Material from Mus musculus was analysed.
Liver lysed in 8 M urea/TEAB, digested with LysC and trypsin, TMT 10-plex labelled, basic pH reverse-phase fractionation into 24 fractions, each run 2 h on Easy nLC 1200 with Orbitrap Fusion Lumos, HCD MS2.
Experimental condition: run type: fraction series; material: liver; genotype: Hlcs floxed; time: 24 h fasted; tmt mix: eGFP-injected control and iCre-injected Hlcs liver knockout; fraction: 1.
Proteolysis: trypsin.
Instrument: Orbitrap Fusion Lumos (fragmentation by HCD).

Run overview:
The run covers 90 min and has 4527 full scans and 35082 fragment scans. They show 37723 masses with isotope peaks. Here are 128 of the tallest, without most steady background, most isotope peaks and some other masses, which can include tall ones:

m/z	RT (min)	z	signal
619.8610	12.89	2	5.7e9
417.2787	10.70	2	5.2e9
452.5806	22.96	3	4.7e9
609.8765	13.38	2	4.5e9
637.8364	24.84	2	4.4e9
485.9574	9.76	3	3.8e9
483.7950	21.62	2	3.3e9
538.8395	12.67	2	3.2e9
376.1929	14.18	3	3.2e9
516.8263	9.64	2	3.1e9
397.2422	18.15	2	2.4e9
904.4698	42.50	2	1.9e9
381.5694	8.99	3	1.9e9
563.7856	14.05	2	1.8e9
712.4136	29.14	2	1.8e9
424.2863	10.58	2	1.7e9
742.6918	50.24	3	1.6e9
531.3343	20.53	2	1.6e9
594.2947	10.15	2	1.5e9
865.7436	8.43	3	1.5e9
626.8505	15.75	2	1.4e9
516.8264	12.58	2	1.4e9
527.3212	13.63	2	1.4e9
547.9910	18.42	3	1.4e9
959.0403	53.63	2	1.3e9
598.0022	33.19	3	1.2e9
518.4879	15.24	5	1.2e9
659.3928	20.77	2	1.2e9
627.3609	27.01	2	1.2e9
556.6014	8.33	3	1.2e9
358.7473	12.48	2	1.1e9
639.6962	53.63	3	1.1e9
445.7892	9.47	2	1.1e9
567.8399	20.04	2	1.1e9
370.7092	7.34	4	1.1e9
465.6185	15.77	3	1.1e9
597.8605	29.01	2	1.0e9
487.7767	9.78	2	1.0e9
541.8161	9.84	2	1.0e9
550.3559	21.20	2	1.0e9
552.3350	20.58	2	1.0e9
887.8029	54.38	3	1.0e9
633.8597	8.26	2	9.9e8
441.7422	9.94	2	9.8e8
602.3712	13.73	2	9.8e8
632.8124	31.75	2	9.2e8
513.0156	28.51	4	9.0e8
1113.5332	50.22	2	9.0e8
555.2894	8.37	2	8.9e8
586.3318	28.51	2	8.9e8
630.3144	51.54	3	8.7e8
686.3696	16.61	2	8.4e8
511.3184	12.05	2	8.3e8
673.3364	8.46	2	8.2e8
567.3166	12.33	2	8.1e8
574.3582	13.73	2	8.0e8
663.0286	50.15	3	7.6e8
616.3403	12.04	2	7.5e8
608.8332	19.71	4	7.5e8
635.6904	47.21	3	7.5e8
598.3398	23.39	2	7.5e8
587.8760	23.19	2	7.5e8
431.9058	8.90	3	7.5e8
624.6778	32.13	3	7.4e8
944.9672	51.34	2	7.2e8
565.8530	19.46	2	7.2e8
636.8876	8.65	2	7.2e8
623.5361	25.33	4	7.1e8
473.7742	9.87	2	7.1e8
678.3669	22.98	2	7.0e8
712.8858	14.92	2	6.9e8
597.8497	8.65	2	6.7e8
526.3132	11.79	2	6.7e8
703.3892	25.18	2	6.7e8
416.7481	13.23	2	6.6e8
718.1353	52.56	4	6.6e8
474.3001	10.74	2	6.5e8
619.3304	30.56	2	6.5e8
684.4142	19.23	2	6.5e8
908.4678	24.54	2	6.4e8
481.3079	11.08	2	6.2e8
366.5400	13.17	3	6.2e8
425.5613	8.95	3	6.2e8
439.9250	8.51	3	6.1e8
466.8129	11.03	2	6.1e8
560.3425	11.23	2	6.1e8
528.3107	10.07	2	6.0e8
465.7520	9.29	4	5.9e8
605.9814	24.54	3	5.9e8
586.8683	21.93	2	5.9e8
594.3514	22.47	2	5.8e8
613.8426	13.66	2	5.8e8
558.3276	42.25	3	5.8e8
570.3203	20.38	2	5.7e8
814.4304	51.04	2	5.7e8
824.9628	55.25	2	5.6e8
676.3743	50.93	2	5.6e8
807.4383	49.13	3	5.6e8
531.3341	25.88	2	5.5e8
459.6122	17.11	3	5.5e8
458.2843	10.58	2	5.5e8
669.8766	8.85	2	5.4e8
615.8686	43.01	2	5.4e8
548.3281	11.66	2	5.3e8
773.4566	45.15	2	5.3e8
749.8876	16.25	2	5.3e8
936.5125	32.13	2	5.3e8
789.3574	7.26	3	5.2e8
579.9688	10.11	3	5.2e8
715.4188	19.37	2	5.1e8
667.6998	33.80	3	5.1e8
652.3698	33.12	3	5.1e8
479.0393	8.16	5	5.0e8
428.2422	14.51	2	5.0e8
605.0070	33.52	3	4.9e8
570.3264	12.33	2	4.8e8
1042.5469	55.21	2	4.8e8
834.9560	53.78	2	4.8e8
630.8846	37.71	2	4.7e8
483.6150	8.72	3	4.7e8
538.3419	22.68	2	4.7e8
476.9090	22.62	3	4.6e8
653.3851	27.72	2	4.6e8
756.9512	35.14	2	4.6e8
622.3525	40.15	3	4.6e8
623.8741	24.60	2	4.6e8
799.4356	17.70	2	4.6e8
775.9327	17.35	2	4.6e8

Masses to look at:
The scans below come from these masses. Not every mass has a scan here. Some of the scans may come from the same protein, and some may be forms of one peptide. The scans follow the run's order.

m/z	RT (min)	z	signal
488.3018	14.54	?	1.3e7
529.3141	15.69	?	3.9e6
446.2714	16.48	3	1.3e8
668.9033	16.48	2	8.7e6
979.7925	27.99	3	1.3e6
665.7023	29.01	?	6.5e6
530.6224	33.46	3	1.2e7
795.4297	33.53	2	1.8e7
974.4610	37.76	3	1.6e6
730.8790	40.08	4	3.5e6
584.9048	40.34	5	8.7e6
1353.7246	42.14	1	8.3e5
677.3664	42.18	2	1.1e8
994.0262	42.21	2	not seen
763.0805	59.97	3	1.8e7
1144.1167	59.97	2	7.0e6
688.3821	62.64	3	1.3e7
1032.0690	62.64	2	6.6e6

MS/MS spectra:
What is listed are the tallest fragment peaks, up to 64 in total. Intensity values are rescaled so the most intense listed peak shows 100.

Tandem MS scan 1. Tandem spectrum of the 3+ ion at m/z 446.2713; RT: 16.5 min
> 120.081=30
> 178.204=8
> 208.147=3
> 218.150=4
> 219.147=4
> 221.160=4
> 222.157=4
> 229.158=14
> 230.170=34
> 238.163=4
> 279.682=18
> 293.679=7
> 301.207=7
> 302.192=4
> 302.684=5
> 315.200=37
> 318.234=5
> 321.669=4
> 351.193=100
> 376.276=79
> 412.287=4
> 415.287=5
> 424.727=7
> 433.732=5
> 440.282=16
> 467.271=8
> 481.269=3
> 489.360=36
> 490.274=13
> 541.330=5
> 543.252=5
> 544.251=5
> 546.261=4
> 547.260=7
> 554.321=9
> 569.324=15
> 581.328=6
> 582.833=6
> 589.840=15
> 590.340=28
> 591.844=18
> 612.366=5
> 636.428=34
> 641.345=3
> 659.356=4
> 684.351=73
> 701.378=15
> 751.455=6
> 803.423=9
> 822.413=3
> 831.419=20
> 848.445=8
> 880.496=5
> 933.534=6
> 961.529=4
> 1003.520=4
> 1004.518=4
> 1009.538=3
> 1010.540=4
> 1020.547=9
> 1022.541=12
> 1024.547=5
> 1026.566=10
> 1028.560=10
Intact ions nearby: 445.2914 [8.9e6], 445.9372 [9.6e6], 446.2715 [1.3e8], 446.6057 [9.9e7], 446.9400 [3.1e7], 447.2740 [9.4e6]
Assigned peaks: 120.081 -> imm. F | 229.158 -> b2²⁺ | 230.170 -> tag ion | 293.679 -> b3²⁺ | 301.207 -> b1 | 351.193 -> b4²⁺ | 376.276 -> y1 | 424.727 -> b5²⁺ | 440.282 -> b2-NH3 | 481.269 -> b6²⁺ | 489.360 -> y2 | 569.324 -> b3-NH3 | 636.428 -> y3 | 684.351 -> b4-NH3 | 701.378 -> b4 | 751.455 -> y4 | 831.419 -> b5-NH3 | 848.445 -> b5 | 880.496 -> y5 | 933.534 -> a6 | 961.529 -> b6
Interpretation: [+229.1629]-AREDFIK[+229.1629] (almost certain)
From: Dehydrogenase/reductase SDR family member 4 (Dhrs4, Q99LB2)

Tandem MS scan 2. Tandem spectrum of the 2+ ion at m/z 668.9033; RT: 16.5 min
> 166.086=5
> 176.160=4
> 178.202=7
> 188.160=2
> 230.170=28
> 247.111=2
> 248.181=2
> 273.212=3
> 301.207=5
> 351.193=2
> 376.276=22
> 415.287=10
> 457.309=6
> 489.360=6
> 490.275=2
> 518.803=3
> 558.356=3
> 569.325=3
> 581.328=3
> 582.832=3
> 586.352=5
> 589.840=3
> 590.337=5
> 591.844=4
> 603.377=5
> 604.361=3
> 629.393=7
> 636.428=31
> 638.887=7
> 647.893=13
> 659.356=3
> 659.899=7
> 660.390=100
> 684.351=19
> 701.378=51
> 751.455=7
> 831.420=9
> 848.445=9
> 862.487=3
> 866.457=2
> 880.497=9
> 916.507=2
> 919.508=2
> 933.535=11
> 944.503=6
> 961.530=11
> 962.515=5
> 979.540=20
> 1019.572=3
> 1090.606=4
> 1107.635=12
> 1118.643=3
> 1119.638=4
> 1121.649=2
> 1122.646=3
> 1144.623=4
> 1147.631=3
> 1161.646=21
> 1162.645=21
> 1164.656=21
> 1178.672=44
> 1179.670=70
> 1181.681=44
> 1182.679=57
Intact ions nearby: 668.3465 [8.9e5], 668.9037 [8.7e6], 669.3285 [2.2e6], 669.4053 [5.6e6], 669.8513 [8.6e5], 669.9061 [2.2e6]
Same neutral mass as scan 1, in a different charge state and at about the same time. Shared peaks include scan 1's b4²⁺, b5, b6, y1, y2, y3, y4 and y5.
Assigned peaks: 230.170 -> tag ion | 273.212 -> a1 | 301.207 -> b1 | 351.193 -> b4²⁺ | 376.276 -> y1 | 457.309 -> b2 | 489.360 -> y2 | 518.803 -> y6²⁺ | 558.356 -> a3 | 569.325 -> b3-NH3 | 586.352 -> b3 | 636.428 -> y3 | 659.899 -> parent-H2O²⁺ | 660.390 -> parent-NH3²⁺ | 684.351 -> b4-NH3 | 701.378 -> b4 | 751.455 -> y4 | 831.420 -> b5-NH3 | 848.445 -> b5 | 862.487 -> y5-H2O | 880.497 -> y5 | 933.535 -> a6 | 944.503 -> b6-NH3 | 961.530 -> b6 | 1019.572 -> y6-NH3
Interpretation: [+229.1629]-AREDFIK[+229.1629] (almost certain)
From: Dehydrogenase/reductase SDR family member 4 (Dhrs4, Q99LB2)

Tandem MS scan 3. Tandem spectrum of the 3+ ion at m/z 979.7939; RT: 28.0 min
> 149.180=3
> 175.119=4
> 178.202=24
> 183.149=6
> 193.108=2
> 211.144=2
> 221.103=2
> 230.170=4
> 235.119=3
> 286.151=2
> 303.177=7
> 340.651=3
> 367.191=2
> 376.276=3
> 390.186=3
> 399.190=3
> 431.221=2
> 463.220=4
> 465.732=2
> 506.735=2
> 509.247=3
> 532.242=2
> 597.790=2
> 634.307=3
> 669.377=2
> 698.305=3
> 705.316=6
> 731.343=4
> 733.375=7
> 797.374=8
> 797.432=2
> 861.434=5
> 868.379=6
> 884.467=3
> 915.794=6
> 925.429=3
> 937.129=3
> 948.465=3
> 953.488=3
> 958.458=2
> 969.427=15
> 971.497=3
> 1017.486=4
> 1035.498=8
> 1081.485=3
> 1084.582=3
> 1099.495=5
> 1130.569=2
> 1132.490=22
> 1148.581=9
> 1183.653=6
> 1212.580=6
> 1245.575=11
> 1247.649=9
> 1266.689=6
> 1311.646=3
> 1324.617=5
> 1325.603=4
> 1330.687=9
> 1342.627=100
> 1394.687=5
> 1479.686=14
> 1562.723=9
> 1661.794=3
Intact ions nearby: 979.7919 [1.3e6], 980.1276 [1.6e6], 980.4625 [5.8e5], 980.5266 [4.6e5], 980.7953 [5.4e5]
Assigned peaks: 175.119 -> y1 | 183.149 -> internal PI-CO | 211.144 -> internal PI | 230.170 -> tag ion | 235.119 -> internal HP | 286.151 -> y2-NH3 | 303.177 -> y2 | 698.305 -> b4 | 705.316 -> y6 | 731.343 -> y12-H2O²⁺ | 797.374 -> b5 | 868.379 -> y7 | 925.429 -> b6 | 958.458 -> parent-CH4SO³⁺ | 969.427 -> y8 | 1035.498 -> b16²⁺ | 1081.485 -> b8-H2O | 1099.495 -> b8 | 1132.490 -> y9 | 1212.580 -> b9 | 1245.575 -> y10 | 1311.646 -> b10 | 1324.617 -> y11-H2O | 1325.603 -> y11-NH3 | 1342.627 -> y11 | 1394.687 -> b11-CH4SO | 1479.686 -> y12 | 1562.723 -> y13-CH4SO | 1661.794 -> y14-CH4SO
Interpretation: [+229.1629]-SM[+31.9898]MSVQSSLVM[+15.9949]HPIYTYGSEEQR (about even) or [+229.1629]-SMM[+31.9898]SVQSSLVM[+15.9949]HPIYTYGSEEQR (about even)
From: Glutaryl-CoA dehydrogenase, mitochondrial (Gcdh, Q60759)

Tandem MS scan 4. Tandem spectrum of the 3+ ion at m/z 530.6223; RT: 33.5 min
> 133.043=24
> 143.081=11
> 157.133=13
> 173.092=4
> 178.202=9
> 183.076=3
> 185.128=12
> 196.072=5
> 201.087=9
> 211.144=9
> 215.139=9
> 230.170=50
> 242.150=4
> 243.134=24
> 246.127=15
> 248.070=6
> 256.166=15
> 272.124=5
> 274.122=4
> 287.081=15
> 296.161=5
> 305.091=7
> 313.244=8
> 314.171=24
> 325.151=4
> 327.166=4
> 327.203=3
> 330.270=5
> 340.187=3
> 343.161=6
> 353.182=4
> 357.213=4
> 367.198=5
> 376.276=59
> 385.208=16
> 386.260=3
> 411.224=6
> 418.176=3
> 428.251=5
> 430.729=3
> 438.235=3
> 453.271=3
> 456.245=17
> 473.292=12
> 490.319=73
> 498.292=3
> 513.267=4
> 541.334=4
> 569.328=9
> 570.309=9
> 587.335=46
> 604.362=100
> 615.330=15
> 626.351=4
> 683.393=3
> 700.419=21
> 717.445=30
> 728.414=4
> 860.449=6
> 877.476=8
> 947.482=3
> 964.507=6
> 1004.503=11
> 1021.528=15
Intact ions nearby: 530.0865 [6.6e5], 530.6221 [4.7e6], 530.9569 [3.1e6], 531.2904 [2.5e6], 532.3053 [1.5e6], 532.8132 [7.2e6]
Assigned peaks: 133.043 -> imm. C(cam) | 143.081 -> b2 | 157.133 -> internal AL-CO | 173.092 -> internal EA-CO | 183.076 -> internal EA-H2O | 185.128 -> internal AL | 201.087 -> internal EA | 215.139 -> internal LE-CO | 230.170 -> tag ion | 242.150 -> internal ALG | 243.134 -> internal LE | 246.127 -> internal C[+57.0215]L-CO | 248.070 -> internal SC[+57.0215] | 256.166 -> b3 | 274.122 -> internal C[+57.0215]L | 287.081 -> internal GSC[+57.0215]-H2O | 296.161 -> internal ALE-H2O | 305.091 -> internal GSC[+57.0215] | 314.171 -> internal ALE | 357.213 -> a4 | 367.198 -> b4-H2O | 376.276 -> y1 | 385.208 -> b4 | 418.176 -> internal LGSC[+57.0215] | 428.251 -> a5 | 430.729 -> y5-NH3²⁺ | 438.235 -> b5-H2O | 456.245 -> b5 | 473.292 -> y2-NH3 | 490.319 -> y2 | 541.334 -> a6 | 569.328 -> b6 | 587.335 -> y3-NH3 | 604.362 -> y3 | 626.351 -> b7 | 700.419 -> y4-NH3 | 717.445 -> y4 | 860.449 -> y5-NH3 | 877.476 -> y5 | 947.482 -> y6-NH3 | 964.507 -> y6 | 1004.503 -> y7-NH3 | 1021.528 -> y7
Interpretation: AALEALGSC[+57.0215]LNNK[+229.1629] (almost certain)
From: Serine hydroxymethyltransferase, mitochondrial (Shmt2, Q9CZN7)

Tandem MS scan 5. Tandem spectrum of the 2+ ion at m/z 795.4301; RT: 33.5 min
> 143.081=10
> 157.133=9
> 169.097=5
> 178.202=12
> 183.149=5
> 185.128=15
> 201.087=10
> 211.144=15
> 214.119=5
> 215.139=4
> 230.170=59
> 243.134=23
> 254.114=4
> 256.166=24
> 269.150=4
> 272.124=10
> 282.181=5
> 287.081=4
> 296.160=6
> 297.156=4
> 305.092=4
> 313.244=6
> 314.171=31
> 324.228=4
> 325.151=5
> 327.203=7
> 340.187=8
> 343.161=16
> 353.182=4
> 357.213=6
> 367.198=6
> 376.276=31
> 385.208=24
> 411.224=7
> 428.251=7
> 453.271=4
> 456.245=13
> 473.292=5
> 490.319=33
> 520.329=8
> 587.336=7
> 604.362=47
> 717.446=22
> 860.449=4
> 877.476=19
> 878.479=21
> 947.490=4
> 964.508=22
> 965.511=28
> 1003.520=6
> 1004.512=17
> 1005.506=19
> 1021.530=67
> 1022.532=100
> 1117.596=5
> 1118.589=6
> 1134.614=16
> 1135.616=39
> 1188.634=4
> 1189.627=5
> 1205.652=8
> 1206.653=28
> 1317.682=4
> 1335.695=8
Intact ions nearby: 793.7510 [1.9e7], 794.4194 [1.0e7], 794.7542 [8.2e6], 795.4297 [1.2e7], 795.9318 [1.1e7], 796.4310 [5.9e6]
The same neutral mass as scan 4, at another charge and at about the same time. Shared peaks include scan 4's b5, y1, y2, y3, y4, y5, y6 and y7.
Assigned peaks: 143.081 -> b2 | 157.133 -> internal AL-CO | 185.128 -> internal AL | 201.087 -> internal EA | 215.139 -> internal LE-CO | 230.170 -> tag ion | 243.134 -> internal LE | 256.166 -> b3 | 287.081 -> internal GSC[+57.0215]-H2O | 296.160 -> internal ALE-H2O | 305.092 -> internal GSC[+57.0215] | 314.171 -> internal ALE | 357.213 -> a4 | 367.198 -> b4-H2O | 376.276 -> y1 | 385.208 -> b4 | 428.251 -> a5 | 456.245 -> b5 | 473.292 -> y2-NH3 | 490.319 -> y2 | 587.336 -> y3-NH3 | 604.362 -> y3 | 717.446 -> y4 | 860.449 -> y5-NH3 | 877.476 -> y5 | 878.479 -> y5 13C | 947.490 -> y6-NH3 | 964.508 -> y6 | 1003.520 -> y7-H2O | 1004.512 -> y7-NH3 | 1005.506 -> y7-NH3 13C | 1021.530 -> y7 | 1117.596 -> y8-NH3 | 1118.589 -> y8-NH3 13C | 1134.614 -> y8 | 1188.634 -> y9-NH3 | 1189.627 -> y9-NH3 13C | 1205.652 -> y9
Interpretation: AALEALGSC[+57.0215]LNNK[+229.1629] (almost certain)
From: Serine hydroxymethyltransferase, mitochondrial (Shmt2, Q9CZN7)

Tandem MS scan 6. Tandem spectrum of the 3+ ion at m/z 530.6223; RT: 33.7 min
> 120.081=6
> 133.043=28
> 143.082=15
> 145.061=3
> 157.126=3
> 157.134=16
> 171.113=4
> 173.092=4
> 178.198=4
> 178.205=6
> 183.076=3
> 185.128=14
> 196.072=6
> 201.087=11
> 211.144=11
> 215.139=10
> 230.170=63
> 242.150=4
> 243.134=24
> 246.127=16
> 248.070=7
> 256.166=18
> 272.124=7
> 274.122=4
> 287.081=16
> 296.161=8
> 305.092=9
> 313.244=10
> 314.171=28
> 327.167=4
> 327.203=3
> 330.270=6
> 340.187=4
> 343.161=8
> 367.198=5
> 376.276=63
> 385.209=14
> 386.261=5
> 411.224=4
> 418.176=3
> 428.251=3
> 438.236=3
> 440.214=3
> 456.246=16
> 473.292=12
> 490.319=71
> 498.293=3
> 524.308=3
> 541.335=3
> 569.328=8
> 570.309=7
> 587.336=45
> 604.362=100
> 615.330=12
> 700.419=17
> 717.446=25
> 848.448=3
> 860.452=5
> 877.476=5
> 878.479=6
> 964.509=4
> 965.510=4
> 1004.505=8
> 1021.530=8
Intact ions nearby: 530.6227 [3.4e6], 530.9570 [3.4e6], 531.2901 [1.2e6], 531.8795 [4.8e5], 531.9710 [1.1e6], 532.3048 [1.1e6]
Same precursor as scan 4 and at about the same time. The peaks in common include scan 4's b6, y1, y2, y3, y4, y5, y6 and y7.
Assigned peaks: 133.043 -> imm. C(cam) | 143.082 -> b2 | 145.061 -> internal GS | 157.134 -> internal AL-CO | 171.113 -> internal LG | 173.092 -> internal EA-CO | 183.076 -> internal EA-H2O | 185.128 -> internal AL | 201.087 -> internal EA | 215.139 -> internal LE-CO | 230.170 -> tag ion | 242.150 -> internal ALG | 243.134 -> internal LE | 246.127 -> internal C[+57.0215]L-CO | 248.070 -> internal SC[+57.0215] | 256.166 -> b3 | 274.122 -> internal C[+57.0215]L | 287.081 -> internal GSC[+57.0215]-H2O | 296.161 -> internal ALE-H2O | 305.092 -> internal GSC[+57.0215] | 314.171 -> internal ALE | 367.198 -> b4-H2O | 376.276 -> y1 | 385.209 -> b4 | 418.176 -> internal LGSC[+57.0215] | 428.251 -> a5 | 438.236 -> b5-H2O | 456.246 -> b5 | 473.292 -> y2-NH3 | 490.319 -> y2 | 541.335 -> a6 | 569.328 -> b6 | 587.336 -> y3-NH3 | 604.362 -> y3 | 700.419 -> y4-NH3 | 717.446 -> y4 | 860.452 -> y5-NH3 | 877.476 -> y5 | 964.509 -> y6 | 965.510 -> y6 13C | 1004.505 -> y7-NH3 | 1021.530 -> y7
Interpretation: AALEALGSC[+57.0215]LNNK[+229.1629] (almost certain)
From: Serine hydroxymethyltransferase, mitochondrial (Shmt2, Q9CZN7)

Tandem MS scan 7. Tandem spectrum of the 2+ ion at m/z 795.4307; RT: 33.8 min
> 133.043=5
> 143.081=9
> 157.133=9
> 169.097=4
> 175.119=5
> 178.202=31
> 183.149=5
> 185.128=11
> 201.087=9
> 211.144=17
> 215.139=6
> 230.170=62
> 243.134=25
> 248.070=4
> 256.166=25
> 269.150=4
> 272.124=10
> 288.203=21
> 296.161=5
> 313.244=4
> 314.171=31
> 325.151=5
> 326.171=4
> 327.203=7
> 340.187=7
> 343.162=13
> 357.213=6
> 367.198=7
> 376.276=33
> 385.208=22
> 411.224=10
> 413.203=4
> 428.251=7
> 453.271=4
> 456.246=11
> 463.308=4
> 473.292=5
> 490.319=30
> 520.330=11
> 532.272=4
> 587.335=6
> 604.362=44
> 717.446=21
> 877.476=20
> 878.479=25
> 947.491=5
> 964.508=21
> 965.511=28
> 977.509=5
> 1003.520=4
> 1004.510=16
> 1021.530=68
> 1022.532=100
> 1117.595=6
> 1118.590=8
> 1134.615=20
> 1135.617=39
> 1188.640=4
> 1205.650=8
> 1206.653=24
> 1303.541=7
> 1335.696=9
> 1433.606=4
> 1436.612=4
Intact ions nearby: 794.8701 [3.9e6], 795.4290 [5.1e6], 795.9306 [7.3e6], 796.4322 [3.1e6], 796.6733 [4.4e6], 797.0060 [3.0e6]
Same precursor as scan 5 and at about the same time. The peaks in common include scan 5's y2, y3, y4, y5, y6, y7, y8 and y9.
Assigned peaks: 133.043 -> imm. C(cam) | 143.081 -> b2 | 230.170 -> tag ion | 256.166 -> b3 | 296.161 -> internal ALE-H2O | 314.171 -> internal ALE | 357.213 -> a4 | 367.198 -> b4-H2O | 376.276 -> y1 | 385.208 -> b4 | 428.251 -> a5 | 456.246 -> b5 | 473.292 -> y2-NH3 | 490.319 -> y2 | 587.335 -> y3-NH3 | 604.362 -> y3 | 717.446 -> y4 | 877.476 -> y5 | 947.491 -> y6-NH3 | 964.508 -> y6 | 1003.520 -> y7-H2O | 1004.510 -> y7-NH3 | 1021.530 -> y7 | 1117.595 -> y8-NH3 | 1118.590 -> y8-NH3 13C | 1134.615 -> y8 | 1205.650 -> y9
Interpretation: AALEALGSC[+57.0215]LNNK[+229.1629] (almost certain)
From: Serine hydroxymethyltransferase, mitochondrial (Shmt2, Q9CZN7)

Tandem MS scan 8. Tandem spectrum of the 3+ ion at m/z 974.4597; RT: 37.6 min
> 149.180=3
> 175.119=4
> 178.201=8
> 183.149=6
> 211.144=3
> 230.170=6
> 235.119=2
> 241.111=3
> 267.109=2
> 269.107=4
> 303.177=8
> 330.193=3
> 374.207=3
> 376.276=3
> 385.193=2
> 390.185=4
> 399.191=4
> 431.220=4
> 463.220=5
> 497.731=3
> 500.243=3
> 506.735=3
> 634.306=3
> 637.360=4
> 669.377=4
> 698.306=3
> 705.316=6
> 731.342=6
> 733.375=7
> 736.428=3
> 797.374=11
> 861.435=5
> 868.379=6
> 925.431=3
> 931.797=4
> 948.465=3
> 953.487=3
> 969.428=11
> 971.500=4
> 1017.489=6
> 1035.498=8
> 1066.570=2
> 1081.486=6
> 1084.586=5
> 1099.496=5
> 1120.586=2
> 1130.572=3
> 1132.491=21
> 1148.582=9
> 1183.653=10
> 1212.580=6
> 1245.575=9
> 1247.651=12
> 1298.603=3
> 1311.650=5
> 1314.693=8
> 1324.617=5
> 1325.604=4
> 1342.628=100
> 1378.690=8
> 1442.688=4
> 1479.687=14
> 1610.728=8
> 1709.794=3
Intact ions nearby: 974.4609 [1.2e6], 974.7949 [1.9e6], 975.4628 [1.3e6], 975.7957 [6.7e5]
Assigned peaks: 175.119 -> y1 | 183.149 -> internal PI-CO | 211.144 -> internal PI | 230.170 -> tag ion | 235.119 -> internal HP | 241.111 -> internal MH-CO | 269.107 -> internal MH | 303.177 -> y2 | 374.207 -> internal PIY | 634.306 -> b4-CH4SO | 698.306 -> b4 | 705.316 -> y6 | 731.342 -> y12-H2O²⁺ | 733.375 -> b5-CH4SO | 797.374 -> b5 | 861.435 -> b6-CH4SO | 868.379 -> y7 | 925.431 -> b6 | 948.465 -> b7-CH4SO | 969.428 -> y8 | 1035.498 -> b8-CH4SO | 1081.486 -> b8-H2O | 1099.496 -> b8 | 1132.491 -> y9 | 1148.582 -> b9-CH4SO | 1212.580 -> b9 | 1245.575 -> y10 | 1247.651 -> b10-CH4SO | 1311.650 -> b10 | 1324.617 -> y11-H2O | 1325.604 -> y11-NH3 | 1342.628 -> y11 | 1378.690 -> b11-CH4SO | 1442.688 -> b11 | 1479.687 -> y12 | 1610.728 -> y13 | 1709.794 -> y14
Interpretation: [+229.1629]-SM[+15.9949]M[+15.9949]SVQSSLVMHPIYTYGSEEQR (almost certain)
From: Glutaryl-CoA dehydrogenase, mitochondrial (Gcdh, Q60759)

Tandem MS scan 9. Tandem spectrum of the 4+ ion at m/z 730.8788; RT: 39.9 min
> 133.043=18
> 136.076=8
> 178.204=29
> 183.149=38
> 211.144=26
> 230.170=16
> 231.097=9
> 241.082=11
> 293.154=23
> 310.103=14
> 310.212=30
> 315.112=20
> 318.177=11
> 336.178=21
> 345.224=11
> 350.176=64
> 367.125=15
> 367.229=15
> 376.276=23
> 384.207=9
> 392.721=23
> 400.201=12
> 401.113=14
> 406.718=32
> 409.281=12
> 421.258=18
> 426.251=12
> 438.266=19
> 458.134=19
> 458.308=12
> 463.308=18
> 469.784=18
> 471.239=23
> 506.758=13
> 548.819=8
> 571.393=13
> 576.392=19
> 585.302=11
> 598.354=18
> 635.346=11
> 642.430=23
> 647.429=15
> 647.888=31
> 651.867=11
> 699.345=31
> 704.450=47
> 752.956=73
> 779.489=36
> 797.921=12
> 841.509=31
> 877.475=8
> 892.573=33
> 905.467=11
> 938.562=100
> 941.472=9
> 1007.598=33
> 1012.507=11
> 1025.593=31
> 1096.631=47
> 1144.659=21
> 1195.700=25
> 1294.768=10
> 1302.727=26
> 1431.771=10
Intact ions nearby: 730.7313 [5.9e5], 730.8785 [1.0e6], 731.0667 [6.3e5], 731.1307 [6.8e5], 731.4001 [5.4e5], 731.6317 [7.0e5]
Assigned peaks: 136.076 -> imm. Y | 230.170 -> tag ion | 293.154 -> b3²⁺ | 345.224 -> y3 | 350.176 -> b4²⁺ | 367.229 -> b1 | 406.718 -> b5²⁺ | 438.266 -> b2 | 458.308 -> y4 | 471.239 -> b6²⁺ | 506.758 -> b7²⁺ | 571.393 -> y5 | 585.302 -> b3 | 635.346 -> b4-CH4SO | 642.430 -> y6 | 651.867 -> y12²⁺ | 699.345 -> b4 | 779.489 -> y7 | 797.921 -> y14²⁺ | 877.475 -> b6-CH4SO | 892.573 -> y8 | 905.467 -> y16²⁺ | 941.472 -> b6 | 1007.598 -> y9 | 1012.507 -> b7 | 1144.659 -> y10 | 1302.727 -> y12 | 1431.771 -> y13
Interpretation: [+229.1629]-HAM[+15.9949]NLEAVNTYEGTHDIHALILGR (almost certain)
From: Glutaryl-CoA dehydrogenase, mitochondrial (Gcdh, Q60759)

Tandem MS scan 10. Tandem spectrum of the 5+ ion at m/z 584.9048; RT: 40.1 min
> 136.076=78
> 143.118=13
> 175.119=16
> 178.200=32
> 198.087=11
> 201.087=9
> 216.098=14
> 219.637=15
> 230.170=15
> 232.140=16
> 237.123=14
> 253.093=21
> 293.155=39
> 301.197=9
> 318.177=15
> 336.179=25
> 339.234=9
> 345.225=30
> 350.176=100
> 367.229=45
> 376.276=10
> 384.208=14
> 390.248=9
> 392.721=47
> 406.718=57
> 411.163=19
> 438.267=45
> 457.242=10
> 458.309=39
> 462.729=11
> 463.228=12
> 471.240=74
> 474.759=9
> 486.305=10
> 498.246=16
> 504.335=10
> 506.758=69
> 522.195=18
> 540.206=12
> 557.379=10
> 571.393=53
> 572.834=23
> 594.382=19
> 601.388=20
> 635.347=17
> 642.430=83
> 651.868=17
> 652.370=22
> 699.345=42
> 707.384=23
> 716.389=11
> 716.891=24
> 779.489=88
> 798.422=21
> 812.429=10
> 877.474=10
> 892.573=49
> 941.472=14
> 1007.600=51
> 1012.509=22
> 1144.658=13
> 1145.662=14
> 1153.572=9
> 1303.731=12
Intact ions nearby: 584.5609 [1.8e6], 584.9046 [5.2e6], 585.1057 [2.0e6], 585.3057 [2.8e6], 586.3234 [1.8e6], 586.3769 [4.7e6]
The same neutral mass as scan 9, at another charge and at about the same time. Recurring here: that scan's y4, y5, y6, y7, y8, y9, y10 and y12²⁺.
Assigned peaks: 136.076 -> imm. Y | 175.119 -> y1 | 198.087 -> internal NT-H2O | 201.087 -> internal EA | 216.098 -> internal NT | 219.637 -> b2²⁺ | 230.170 -> tag ion | 232.140 -> y2 | 253.093 -> internal HD | 293.155 -> b3²⁺ | 339.234 -> a1 | 345.225 -> y3 | 350.176 -> b4²⁺ | 367.229 -> b1 | 390.248 -> y7²⁺ | 406.718 -> b5²⁺ | 411.163 -> internal GTHD | 438.267 -> b2 | 458.309 -> y4 | 462.729 -> b6-NH3²⁺ | 463.228 -> b6-NH3²⁺ 13C | 471.240 -> b6²⁺ | 498.246 -> b7-NH3²⁺ | 506.758 -> b7²⁺ | 571.393 -> y5 | 572.834 -> y10²⁺ | 635.347 -> b4-CH4SO | 642.430 -> y6 | 651.868 -> y12²⁺ | 652.370 -> y12²⁺ 13C | 699.345 -> b4 | 707.384 -> y13-H2O²⁺ | 716.389 -> y13²⁺ | 779.489 -> y7 | 812.429 -> b5 | 877.474 -> b6-CH4SO | 892.573 -> y8 | 941.472 -> b6 | 1007.600 -> y9 | 1012.509 -> b7 | 1144.658 -> y10 | 1145.662 -> y10 13C
Interpretation: [+229.1629]-HAM[+15.9949]NLEAVNTYEGTHDIHALILGR (almost certain)
From: Glutaryl-CoA dehydrogenase, mitochondrial (Gcdh, Q60759)
Probably mixed in: [+229.1629]-GPPLWEEDPGAK[+229.1629] (3+, m/z 585.32): 376.276 -> y1 | 504.335 -> y3 | 594.382 -> b4 | 601.388 -> y4 | 1153.572 -> b8

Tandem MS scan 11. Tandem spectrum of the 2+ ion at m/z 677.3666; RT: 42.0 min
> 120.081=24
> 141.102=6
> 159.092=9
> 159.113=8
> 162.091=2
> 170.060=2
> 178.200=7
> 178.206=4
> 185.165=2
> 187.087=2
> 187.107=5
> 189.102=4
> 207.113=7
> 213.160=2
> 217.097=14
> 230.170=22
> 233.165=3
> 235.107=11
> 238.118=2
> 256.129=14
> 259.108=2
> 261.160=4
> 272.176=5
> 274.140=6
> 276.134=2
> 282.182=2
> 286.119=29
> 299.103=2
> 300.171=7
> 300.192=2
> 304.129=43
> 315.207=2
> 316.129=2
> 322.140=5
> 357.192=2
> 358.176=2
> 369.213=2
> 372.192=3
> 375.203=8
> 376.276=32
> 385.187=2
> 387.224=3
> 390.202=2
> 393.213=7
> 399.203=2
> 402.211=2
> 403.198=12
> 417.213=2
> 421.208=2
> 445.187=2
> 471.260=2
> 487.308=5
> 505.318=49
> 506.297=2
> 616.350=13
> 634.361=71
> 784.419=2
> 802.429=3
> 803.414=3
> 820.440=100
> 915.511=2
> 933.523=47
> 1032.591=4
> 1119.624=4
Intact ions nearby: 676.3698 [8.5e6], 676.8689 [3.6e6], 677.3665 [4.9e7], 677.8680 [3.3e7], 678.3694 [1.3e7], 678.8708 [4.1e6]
Assigned peaks: 120.081 -> imm. F | 159.092 -> imm. W | 159.113 -> internal SV-CO | 185.165 -> internal VL-CO | 187.107 -> internal SV | 207.113 -> a2 | 213.160 -> internal VL | 217.097 -> b2-H2O | 230.170 -> tag ion | 235.107 -> b2 | 256.129 -> internal SSV-H2O | 272.176 -> internal LW-CO | 274.140 -> internal SSV | 282.182 -> internal SVL-H2O | 300.171 -> internal LW | 300.192 -> internal SVL | 304.129 -> b3-H2O | 316.129 -> internal WE | 322.140 -> b3 | 376.276 -> y1 | 387.224 -> internal SSVL | 393.213 -> a4 | 402.211 -> y4-NH3²⁺ | 403.198 -> b4-H2O | 421.208 -> b4 | 487.308 -> y2-H2O | 505.318 -> y2 | 616.350 -> y3-H2O | 634.361 -> y3 | 802.429 -> y4-H2O | 803.414 -> y4-NH3 | 820.440 -> y4 | 915.511 -> y5-H2O | 933.523 -> y5 | 1032.591 -> y6 | 1119.624 -> y7
Interpretation: FSSVLWEEK[+229.1629] (almost certain)
From: Dehydrogenase/reductase SDR family member 4 (Dhrs4, Q99LB2)

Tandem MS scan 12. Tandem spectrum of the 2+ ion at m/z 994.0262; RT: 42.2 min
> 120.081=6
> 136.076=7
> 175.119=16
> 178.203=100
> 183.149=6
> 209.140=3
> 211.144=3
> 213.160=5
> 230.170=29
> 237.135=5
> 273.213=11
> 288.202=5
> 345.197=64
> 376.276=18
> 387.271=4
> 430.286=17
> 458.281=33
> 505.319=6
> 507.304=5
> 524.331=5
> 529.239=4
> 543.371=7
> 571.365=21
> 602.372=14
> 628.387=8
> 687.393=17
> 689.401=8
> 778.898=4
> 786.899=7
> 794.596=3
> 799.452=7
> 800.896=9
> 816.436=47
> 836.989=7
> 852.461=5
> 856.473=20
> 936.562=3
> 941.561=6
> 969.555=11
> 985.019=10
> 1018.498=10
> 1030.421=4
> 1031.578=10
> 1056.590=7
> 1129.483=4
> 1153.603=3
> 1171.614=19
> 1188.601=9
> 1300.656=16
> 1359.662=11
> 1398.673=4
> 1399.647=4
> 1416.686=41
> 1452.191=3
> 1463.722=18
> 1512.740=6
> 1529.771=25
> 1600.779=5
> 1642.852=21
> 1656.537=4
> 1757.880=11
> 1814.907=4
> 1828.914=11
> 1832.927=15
Assigned peaks: 136.076 -> imm. Y | 175.119 -> y1 | 209.140 -> internal HV-CO | 213.160 -> internal VI | 230.170 -> tag ion | 237.135 -> internal HV | 288.202 -> y2 | 345.197 -> b1 | 387.271 -> y3 | 430.286 -> a2 | 458.281 -> b2 | 507.304 -> y4-NH3 | 524.331 -> y4 | 529.239 -> internal EYHV | 543.371 -> a3 | 571.365 -> b3 | 628.387 -> b4 | 687.393 -> y5 | 799.452 -> b6 | 800.896 -> b13²⁺ | 816.436 -> y6 | 856.473 -> b7 | 941.561 -> a8 | 969.555 -> b8 | 985.019 -> parent-H2O²⁺ | 1018.498 -> y8 | 1056.590 -> b9 | 1153.603 -> b10-H2O | 1171.614 -> b10 | 1188.601 -> y10 | 1300.656 -> b11 | 1359.662 -> y12 | 1398.673 -> y13-H2O | 1416.686 -> y13 | 1463.722 -> b12 | 1512.740 -> y14-NH3 | 1529.771 -> y14 | 1600.779 -> b13 | 1642.852 -> y15
Interpretation: [+229.1629]-DILGGNGISDEYHVIR (almost certain)
From: Glutaryl-CoA dehydrogenase, mitochondrial (Gcdh, Q60759)

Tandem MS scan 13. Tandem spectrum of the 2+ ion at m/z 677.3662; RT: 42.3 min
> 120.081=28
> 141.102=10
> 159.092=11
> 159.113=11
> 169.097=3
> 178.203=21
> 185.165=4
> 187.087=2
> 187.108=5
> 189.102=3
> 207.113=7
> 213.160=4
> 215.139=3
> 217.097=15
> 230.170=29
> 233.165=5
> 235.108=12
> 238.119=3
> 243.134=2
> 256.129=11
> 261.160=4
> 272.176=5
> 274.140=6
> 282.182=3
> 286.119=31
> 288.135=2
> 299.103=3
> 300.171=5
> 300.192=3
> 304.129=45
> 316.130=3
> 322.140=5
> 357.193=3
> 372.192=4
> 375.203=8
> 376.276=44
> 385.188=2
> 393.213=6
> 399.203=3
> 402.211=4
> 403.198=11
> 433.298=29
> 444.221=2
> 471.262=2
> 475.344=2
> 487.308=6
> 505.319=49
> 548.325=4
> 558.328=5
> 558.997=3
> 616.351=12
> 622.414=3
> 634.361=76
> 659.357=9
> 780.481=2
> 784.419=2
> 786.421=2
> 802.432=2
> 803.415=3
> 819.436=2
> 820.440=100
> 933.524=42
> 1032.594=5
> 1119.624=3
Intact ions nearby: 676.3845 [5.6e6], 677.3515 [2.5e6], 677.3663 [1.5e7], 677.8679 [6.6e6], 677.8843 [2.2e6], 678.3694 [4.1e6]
The same precursor as scan 11 and at about the same time. Recurring here: scan 11's b3, y1, y2, y3, y4, y5, y6 and y7.
Assigned peaks: 120.081 -> imm. F | 159.092 -> imm. W | 159.113 -> internal SV-CO | 169.097 -> internal SV-H2O | 185.165 -> internal VL-CO | 187.108 -> internal SV | 207.113 -> a2 | 213.160 -> internal VL | 217.097 -> b2-H2O | 230.170 -> tag ion | 235.108 -> b2 | 256.129 -> internal SSV-H2O | 272.176 -> internal LW-CO | 274.140 -> internal SSV | 282.182 -> internal SVL-H2O | 288.135 -> internal WE-CO | 300.171 -> internal LW | 300.192 -> internal SVL | 304.129 -> b3-H2O | 316.130 -> internal WE | 322.140 -> b3 | 376.276 -> y1 | 402.211 -> y4-NH3²⁺ | 403.198 -> b4-H2O | 487.308 -> y2-H2O | 505.319 -> y2 | 616.351 -> y3-H2O | 634.361 -> y3 | 802.432 -> y4-H2O | 803.415 -> y4-NH3 | 820.440 -> y4 | 933.524 -> y5 | 1032.594 -> y6 | 1119.624 -> y7
Interpretation: FSSVLWEEK[+229.1629] (almost certain)
From: Dehydrogenase/reductase SDR family member 4 (Dhrs4, Q99LB2)

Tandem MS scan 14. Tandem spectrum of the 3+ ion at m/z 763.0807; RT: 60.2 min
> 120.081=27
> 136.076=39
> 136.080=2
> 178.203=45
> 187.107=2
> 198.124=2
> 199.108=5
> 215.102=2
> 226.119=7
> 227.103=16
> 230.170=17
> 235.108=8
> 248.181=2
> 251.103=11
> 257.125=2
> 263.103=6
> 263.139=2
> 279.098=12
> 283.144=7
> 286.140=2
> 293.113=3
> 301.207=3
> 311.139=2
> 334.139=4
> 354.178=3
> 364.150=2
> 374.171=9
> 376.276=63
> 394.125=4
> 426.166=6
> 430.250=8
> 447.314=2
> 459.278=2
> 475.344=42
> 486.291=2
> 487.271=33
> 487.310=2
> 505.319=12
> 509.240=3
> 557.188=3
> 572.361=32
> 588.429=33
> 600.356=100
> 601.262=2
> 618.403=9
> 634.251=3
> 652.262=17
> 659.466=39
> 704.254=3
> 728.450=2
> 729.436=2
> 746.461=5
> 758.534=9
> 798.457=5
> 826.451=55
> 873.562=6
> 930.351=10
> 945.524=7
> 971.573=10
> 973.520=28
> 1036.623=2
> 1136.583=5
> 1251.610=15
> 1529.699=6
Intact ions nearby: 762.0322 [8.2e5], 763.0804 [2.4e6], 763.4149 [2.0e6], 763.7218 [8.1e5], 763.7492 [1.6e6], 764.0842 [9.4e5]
Assigned peaks: 120.081 -> imm. F | 136.076 -> imm. Y | 187.107 -> internal DV-CO | 199.108 -> internal PE-CO | 215.102 -> internal DV | 227.103 -> internal PE | 230.170 -> tag ion | 251.103 -> internal YD-CO | 279.098 -> internal YD | 283.144 -> internal FY-CO | 286.140 -> internal DVA | 301.207 -> b1 | 311.139 -> internal FY | 374.171 -> internal PEF | 376.276 -> y1 | 394.125 -> internal DYD | 426.166 -> internal FYD | 430.250 -> b2 | 459.278 -> a3 | 475.344 -> y2 | 487.271 -> b3 | 557.188 -> internal YDYD | 572.361 -> a4 | 588.429 -> y3 | 600.356 -> b4 | 652.262 -> internal PEFYD | 659.466 -> y4 | 758.534 -> y5 | 798.457 -> a6 | 826.451 -> b6 | 873.562 -> y6 | 945.524 -> a7 | 973.520 -> b7 | 1036.623 -> y7 | 1136.583 -> b8 | 1251.610 -> b9 | 1529.699 -> b11
Interpretation: [+229.1629]-AEGIPEFYDYDVALVK[+229.1629] (almost certain)
From: Complement factor B (Cfb, P04186)

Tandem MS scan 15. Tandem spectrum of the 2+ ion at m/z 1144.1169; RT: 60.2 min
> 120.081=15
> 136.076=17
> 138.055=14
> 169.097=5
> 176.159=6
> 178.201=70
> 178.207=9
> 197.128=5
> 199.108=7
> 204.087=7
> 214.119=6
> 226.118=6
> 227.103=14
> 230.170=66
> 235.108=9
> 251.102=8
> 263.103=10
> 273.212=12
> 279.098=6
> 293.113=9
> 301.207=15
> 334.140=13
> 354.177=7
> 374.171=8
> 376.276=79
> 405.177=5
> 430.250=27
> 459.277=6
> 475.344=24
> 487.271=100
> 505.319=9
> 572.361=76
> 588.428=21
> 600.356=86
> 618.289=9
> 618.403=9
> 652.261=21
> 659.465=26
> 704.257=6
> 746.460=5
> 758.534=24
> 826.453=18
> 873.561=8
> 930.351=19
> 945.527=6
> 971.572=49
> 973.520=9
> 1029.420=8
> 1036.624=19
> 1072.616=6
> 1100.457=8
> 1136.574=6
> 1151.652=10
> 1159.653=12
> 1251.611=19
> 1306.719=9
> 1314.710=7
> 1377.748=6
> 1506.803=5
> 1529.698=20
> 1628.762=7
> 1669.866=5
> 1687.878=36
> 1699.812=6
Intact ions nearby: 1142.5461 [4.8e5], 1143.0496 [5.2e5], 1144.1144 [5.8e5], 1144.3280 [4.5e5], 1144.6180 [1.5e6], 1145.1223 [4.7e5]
The same neutral mass as scan 14, in a different charge state and at about the same time. Shared peaks include that scan's b11, y1, y2, y3, y4, y5, y6 and y7.
Assigned peaks: 120.081 -> imm. F | 136.076 -> imm. Y | 199.108 -> internal PE-CO | 227.103 -> internal PE | 230.170 -> tag ion | 251.102 -> internal YD-CO | 273.212 -> a1 | 279.098 -> internal YD | 301.207 -> b1 | 374.171 -> internal PEF | 376.276 -> y1 | 430.250 -> b2 | 459.277 -> a3 | 475.344 -> y2 | 487.271 -> b3 | 572.361 -> a4 | 588.428 -> y3 | 600.356 -> b4 | 652.261 -> internal PEFYD | 659.465 -> y4 | 758.534 -> y5 | 826.453 -> b6 | 873.561 -> y6 | 945.527 -> a7 | 973.520 -> b7 | 1036.624 -> y7 | 1136.574 -> b8 | 1151.652 -> y8 | 1251.611 -> b9 | 1314.710 -> y9 | 1529.698 -> b11 | 1628.762 -> b12 | 1669.866 -> y12-H2O | 1687.878 -> y12 | 1699.812 -> b13
Interpretation: [+229.1629]-AEGIPEFYDYDVALVK[+229.1629] (almost certain)
From: Complement factor B (Cfb, P04186)

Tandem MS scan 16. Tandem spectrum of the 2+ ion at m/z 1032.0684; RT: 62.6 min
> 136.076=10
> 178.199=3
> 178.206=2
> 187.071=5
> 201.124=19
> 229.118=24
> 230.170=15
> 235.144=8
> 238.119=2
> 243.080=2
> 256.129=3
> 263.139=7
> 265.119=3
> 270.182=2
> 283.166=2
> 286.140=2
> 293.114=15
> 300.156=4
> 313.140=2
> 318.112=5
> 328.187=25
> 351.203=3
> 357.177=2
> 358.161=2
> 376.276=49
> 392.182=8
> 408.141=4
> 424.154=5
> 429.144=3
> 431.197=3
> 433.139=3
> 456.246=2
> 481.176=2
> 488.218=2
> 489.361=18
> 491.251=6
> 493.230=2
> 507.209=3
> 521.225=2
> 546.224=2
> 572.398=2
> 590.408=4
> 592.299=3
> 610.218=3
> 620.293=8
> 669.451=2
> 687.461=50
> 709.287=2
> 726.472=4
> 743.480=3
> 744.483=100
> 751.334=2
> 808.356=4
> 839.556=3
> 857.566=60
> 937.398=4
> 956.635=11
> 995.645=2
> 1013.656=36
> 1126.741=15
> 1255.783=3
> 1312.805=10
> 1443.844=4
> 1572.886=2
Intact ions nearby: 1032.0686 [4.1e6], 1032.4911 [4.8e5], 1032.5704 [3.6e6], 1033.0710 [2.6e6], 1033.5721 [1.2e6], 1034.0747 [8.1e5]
Assigned peaks: 136.076 -> imm. Y | 187.071 -> internal GE | 201.124 -> a2 | 229.118 -> b2 | 230.170 -> tag ion | 235.144 -> internal VY-CO | 238.119 -> internal GPT-H2O | 256.129 -> internal GPT | 263.139 -> internal VY | 265.119 -> internal YE-CO | 270.182 -> internal LGV | 293.114 -> internal YE | 300.156 -> internal GEL | 318.112 -> internal EMG | 328.187 -> b3 | 357.177 -> internal GELG | 376.276 -> y1 | 392.182 -> internal VYE | 424.154 -> internal YEM | 431.197 -> internal MGEL | 481.176 -> internal YEMG | 489.361 -> y2 | 491.251 -> b4 | 572.398 -> y3-H2O | 590.408 -> y3 | 592.299 -> a5 | 620.293 -> b5 | 669.451 -> y4-H2O | 687.461 -> y4 | 726.472 -> y5-H2O | 744.483 -> y5 | 751.334 -> b6 | 808.356 -> b7 | 839.556 -> y6-H2O | 857.566 -> y6 | 937.398 -> b8 | 956.635 -> y7 | 995.645 -> y8-H2O | 1013.656 -> y8 | 1126.741 -> y9 | 1255.783 -> y10 | 1312.805 -> y11 | 1443.844 -> y12 | 1572.886 -> y13
Interpretation: DIVYEMGELGVLGPTIK[+229.1629] (almost certain)
From: Glutaryl-CoA dehydrogenase, mitochondrial (Gcdh, Q60759)

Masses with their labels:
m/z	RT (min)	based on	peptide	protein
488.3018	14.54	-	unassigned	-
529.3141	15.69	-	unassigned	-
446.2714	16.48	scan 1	[+229.1629]-AREDFIK[+229.1629]	Dhrs4
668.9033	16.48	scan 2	[+229.1629]-AREDFIK[+229.1629]	Dhrs4
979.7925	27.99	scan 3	[+229.1629]-SM[+31.9898]MSVQSSLVM[+15.9949]HPIYTYGSEEQR (site uncertain)	Gcdh
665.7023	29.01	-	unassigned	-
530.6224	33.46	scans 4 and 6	AALEALGSC[+57.0215]LNNK[+229.1629]	Shmt2
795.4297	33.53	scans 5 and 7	AALEALGSC[+57.0215]LNNK[+229.1629]	Shmt2
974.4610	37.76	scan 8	[+229.1629]-SM[+15.9949]M[+15.9949]SVQSSLVMHPIYTYGSEEQR	Gcdh
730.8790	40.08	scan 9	[+229.1629]-HAM[+15.9949]NLEAVNTYEGTHDIHALILGR	Gcdh
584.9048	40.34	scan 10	[+229.1629]-HAM[+15.9949]NLEAVNTYEGTHDIHALILGR	Gcdh
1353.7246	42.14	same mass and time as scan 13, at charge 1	FSSVLWEEK[+229.1629]	Dhrs4
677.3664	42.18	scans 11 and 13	FSSVLWEEK[+229.1629]	Dhrs4
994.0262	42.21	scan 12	[+229.1629]-DILGGNGISDEYHVIR	Gcdh
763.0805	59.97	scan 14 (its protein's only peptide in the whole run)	[+229.1629]-AEGIPEFYDYDVALVK[+229.1629]	Cfb (rests on one peptide)
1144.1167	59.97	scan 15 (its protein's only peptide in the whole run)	[+229.1629]-AEGIPEFYDYDVALVK[+229.1629]	Cfb (rests on one peptide)
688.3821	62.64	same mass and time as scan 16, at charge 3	DIVYEMGELGVLGPTIK[+229.1629]	Gcdh
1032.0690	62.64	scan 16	DIVYEMGELGVLGPTIK[+229.1629]	Gcdh

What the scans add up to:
- Scans 1, 2, 11 and 13: 2 peptides of Dehydrogenase/reductase SDR family member 4 (Dhrs4, Q99LB2). These scans cover residues 220-235 of its 279 residues.
- Scans 3, 8, 9, 10, 12 and 16: 4 peptides of Glutaryl-CoA dehydrogenase, mitochondrial (Gcdh, Q60759). These scans cover residues 95-111, 139-161 and 387-426 of its 438 residues.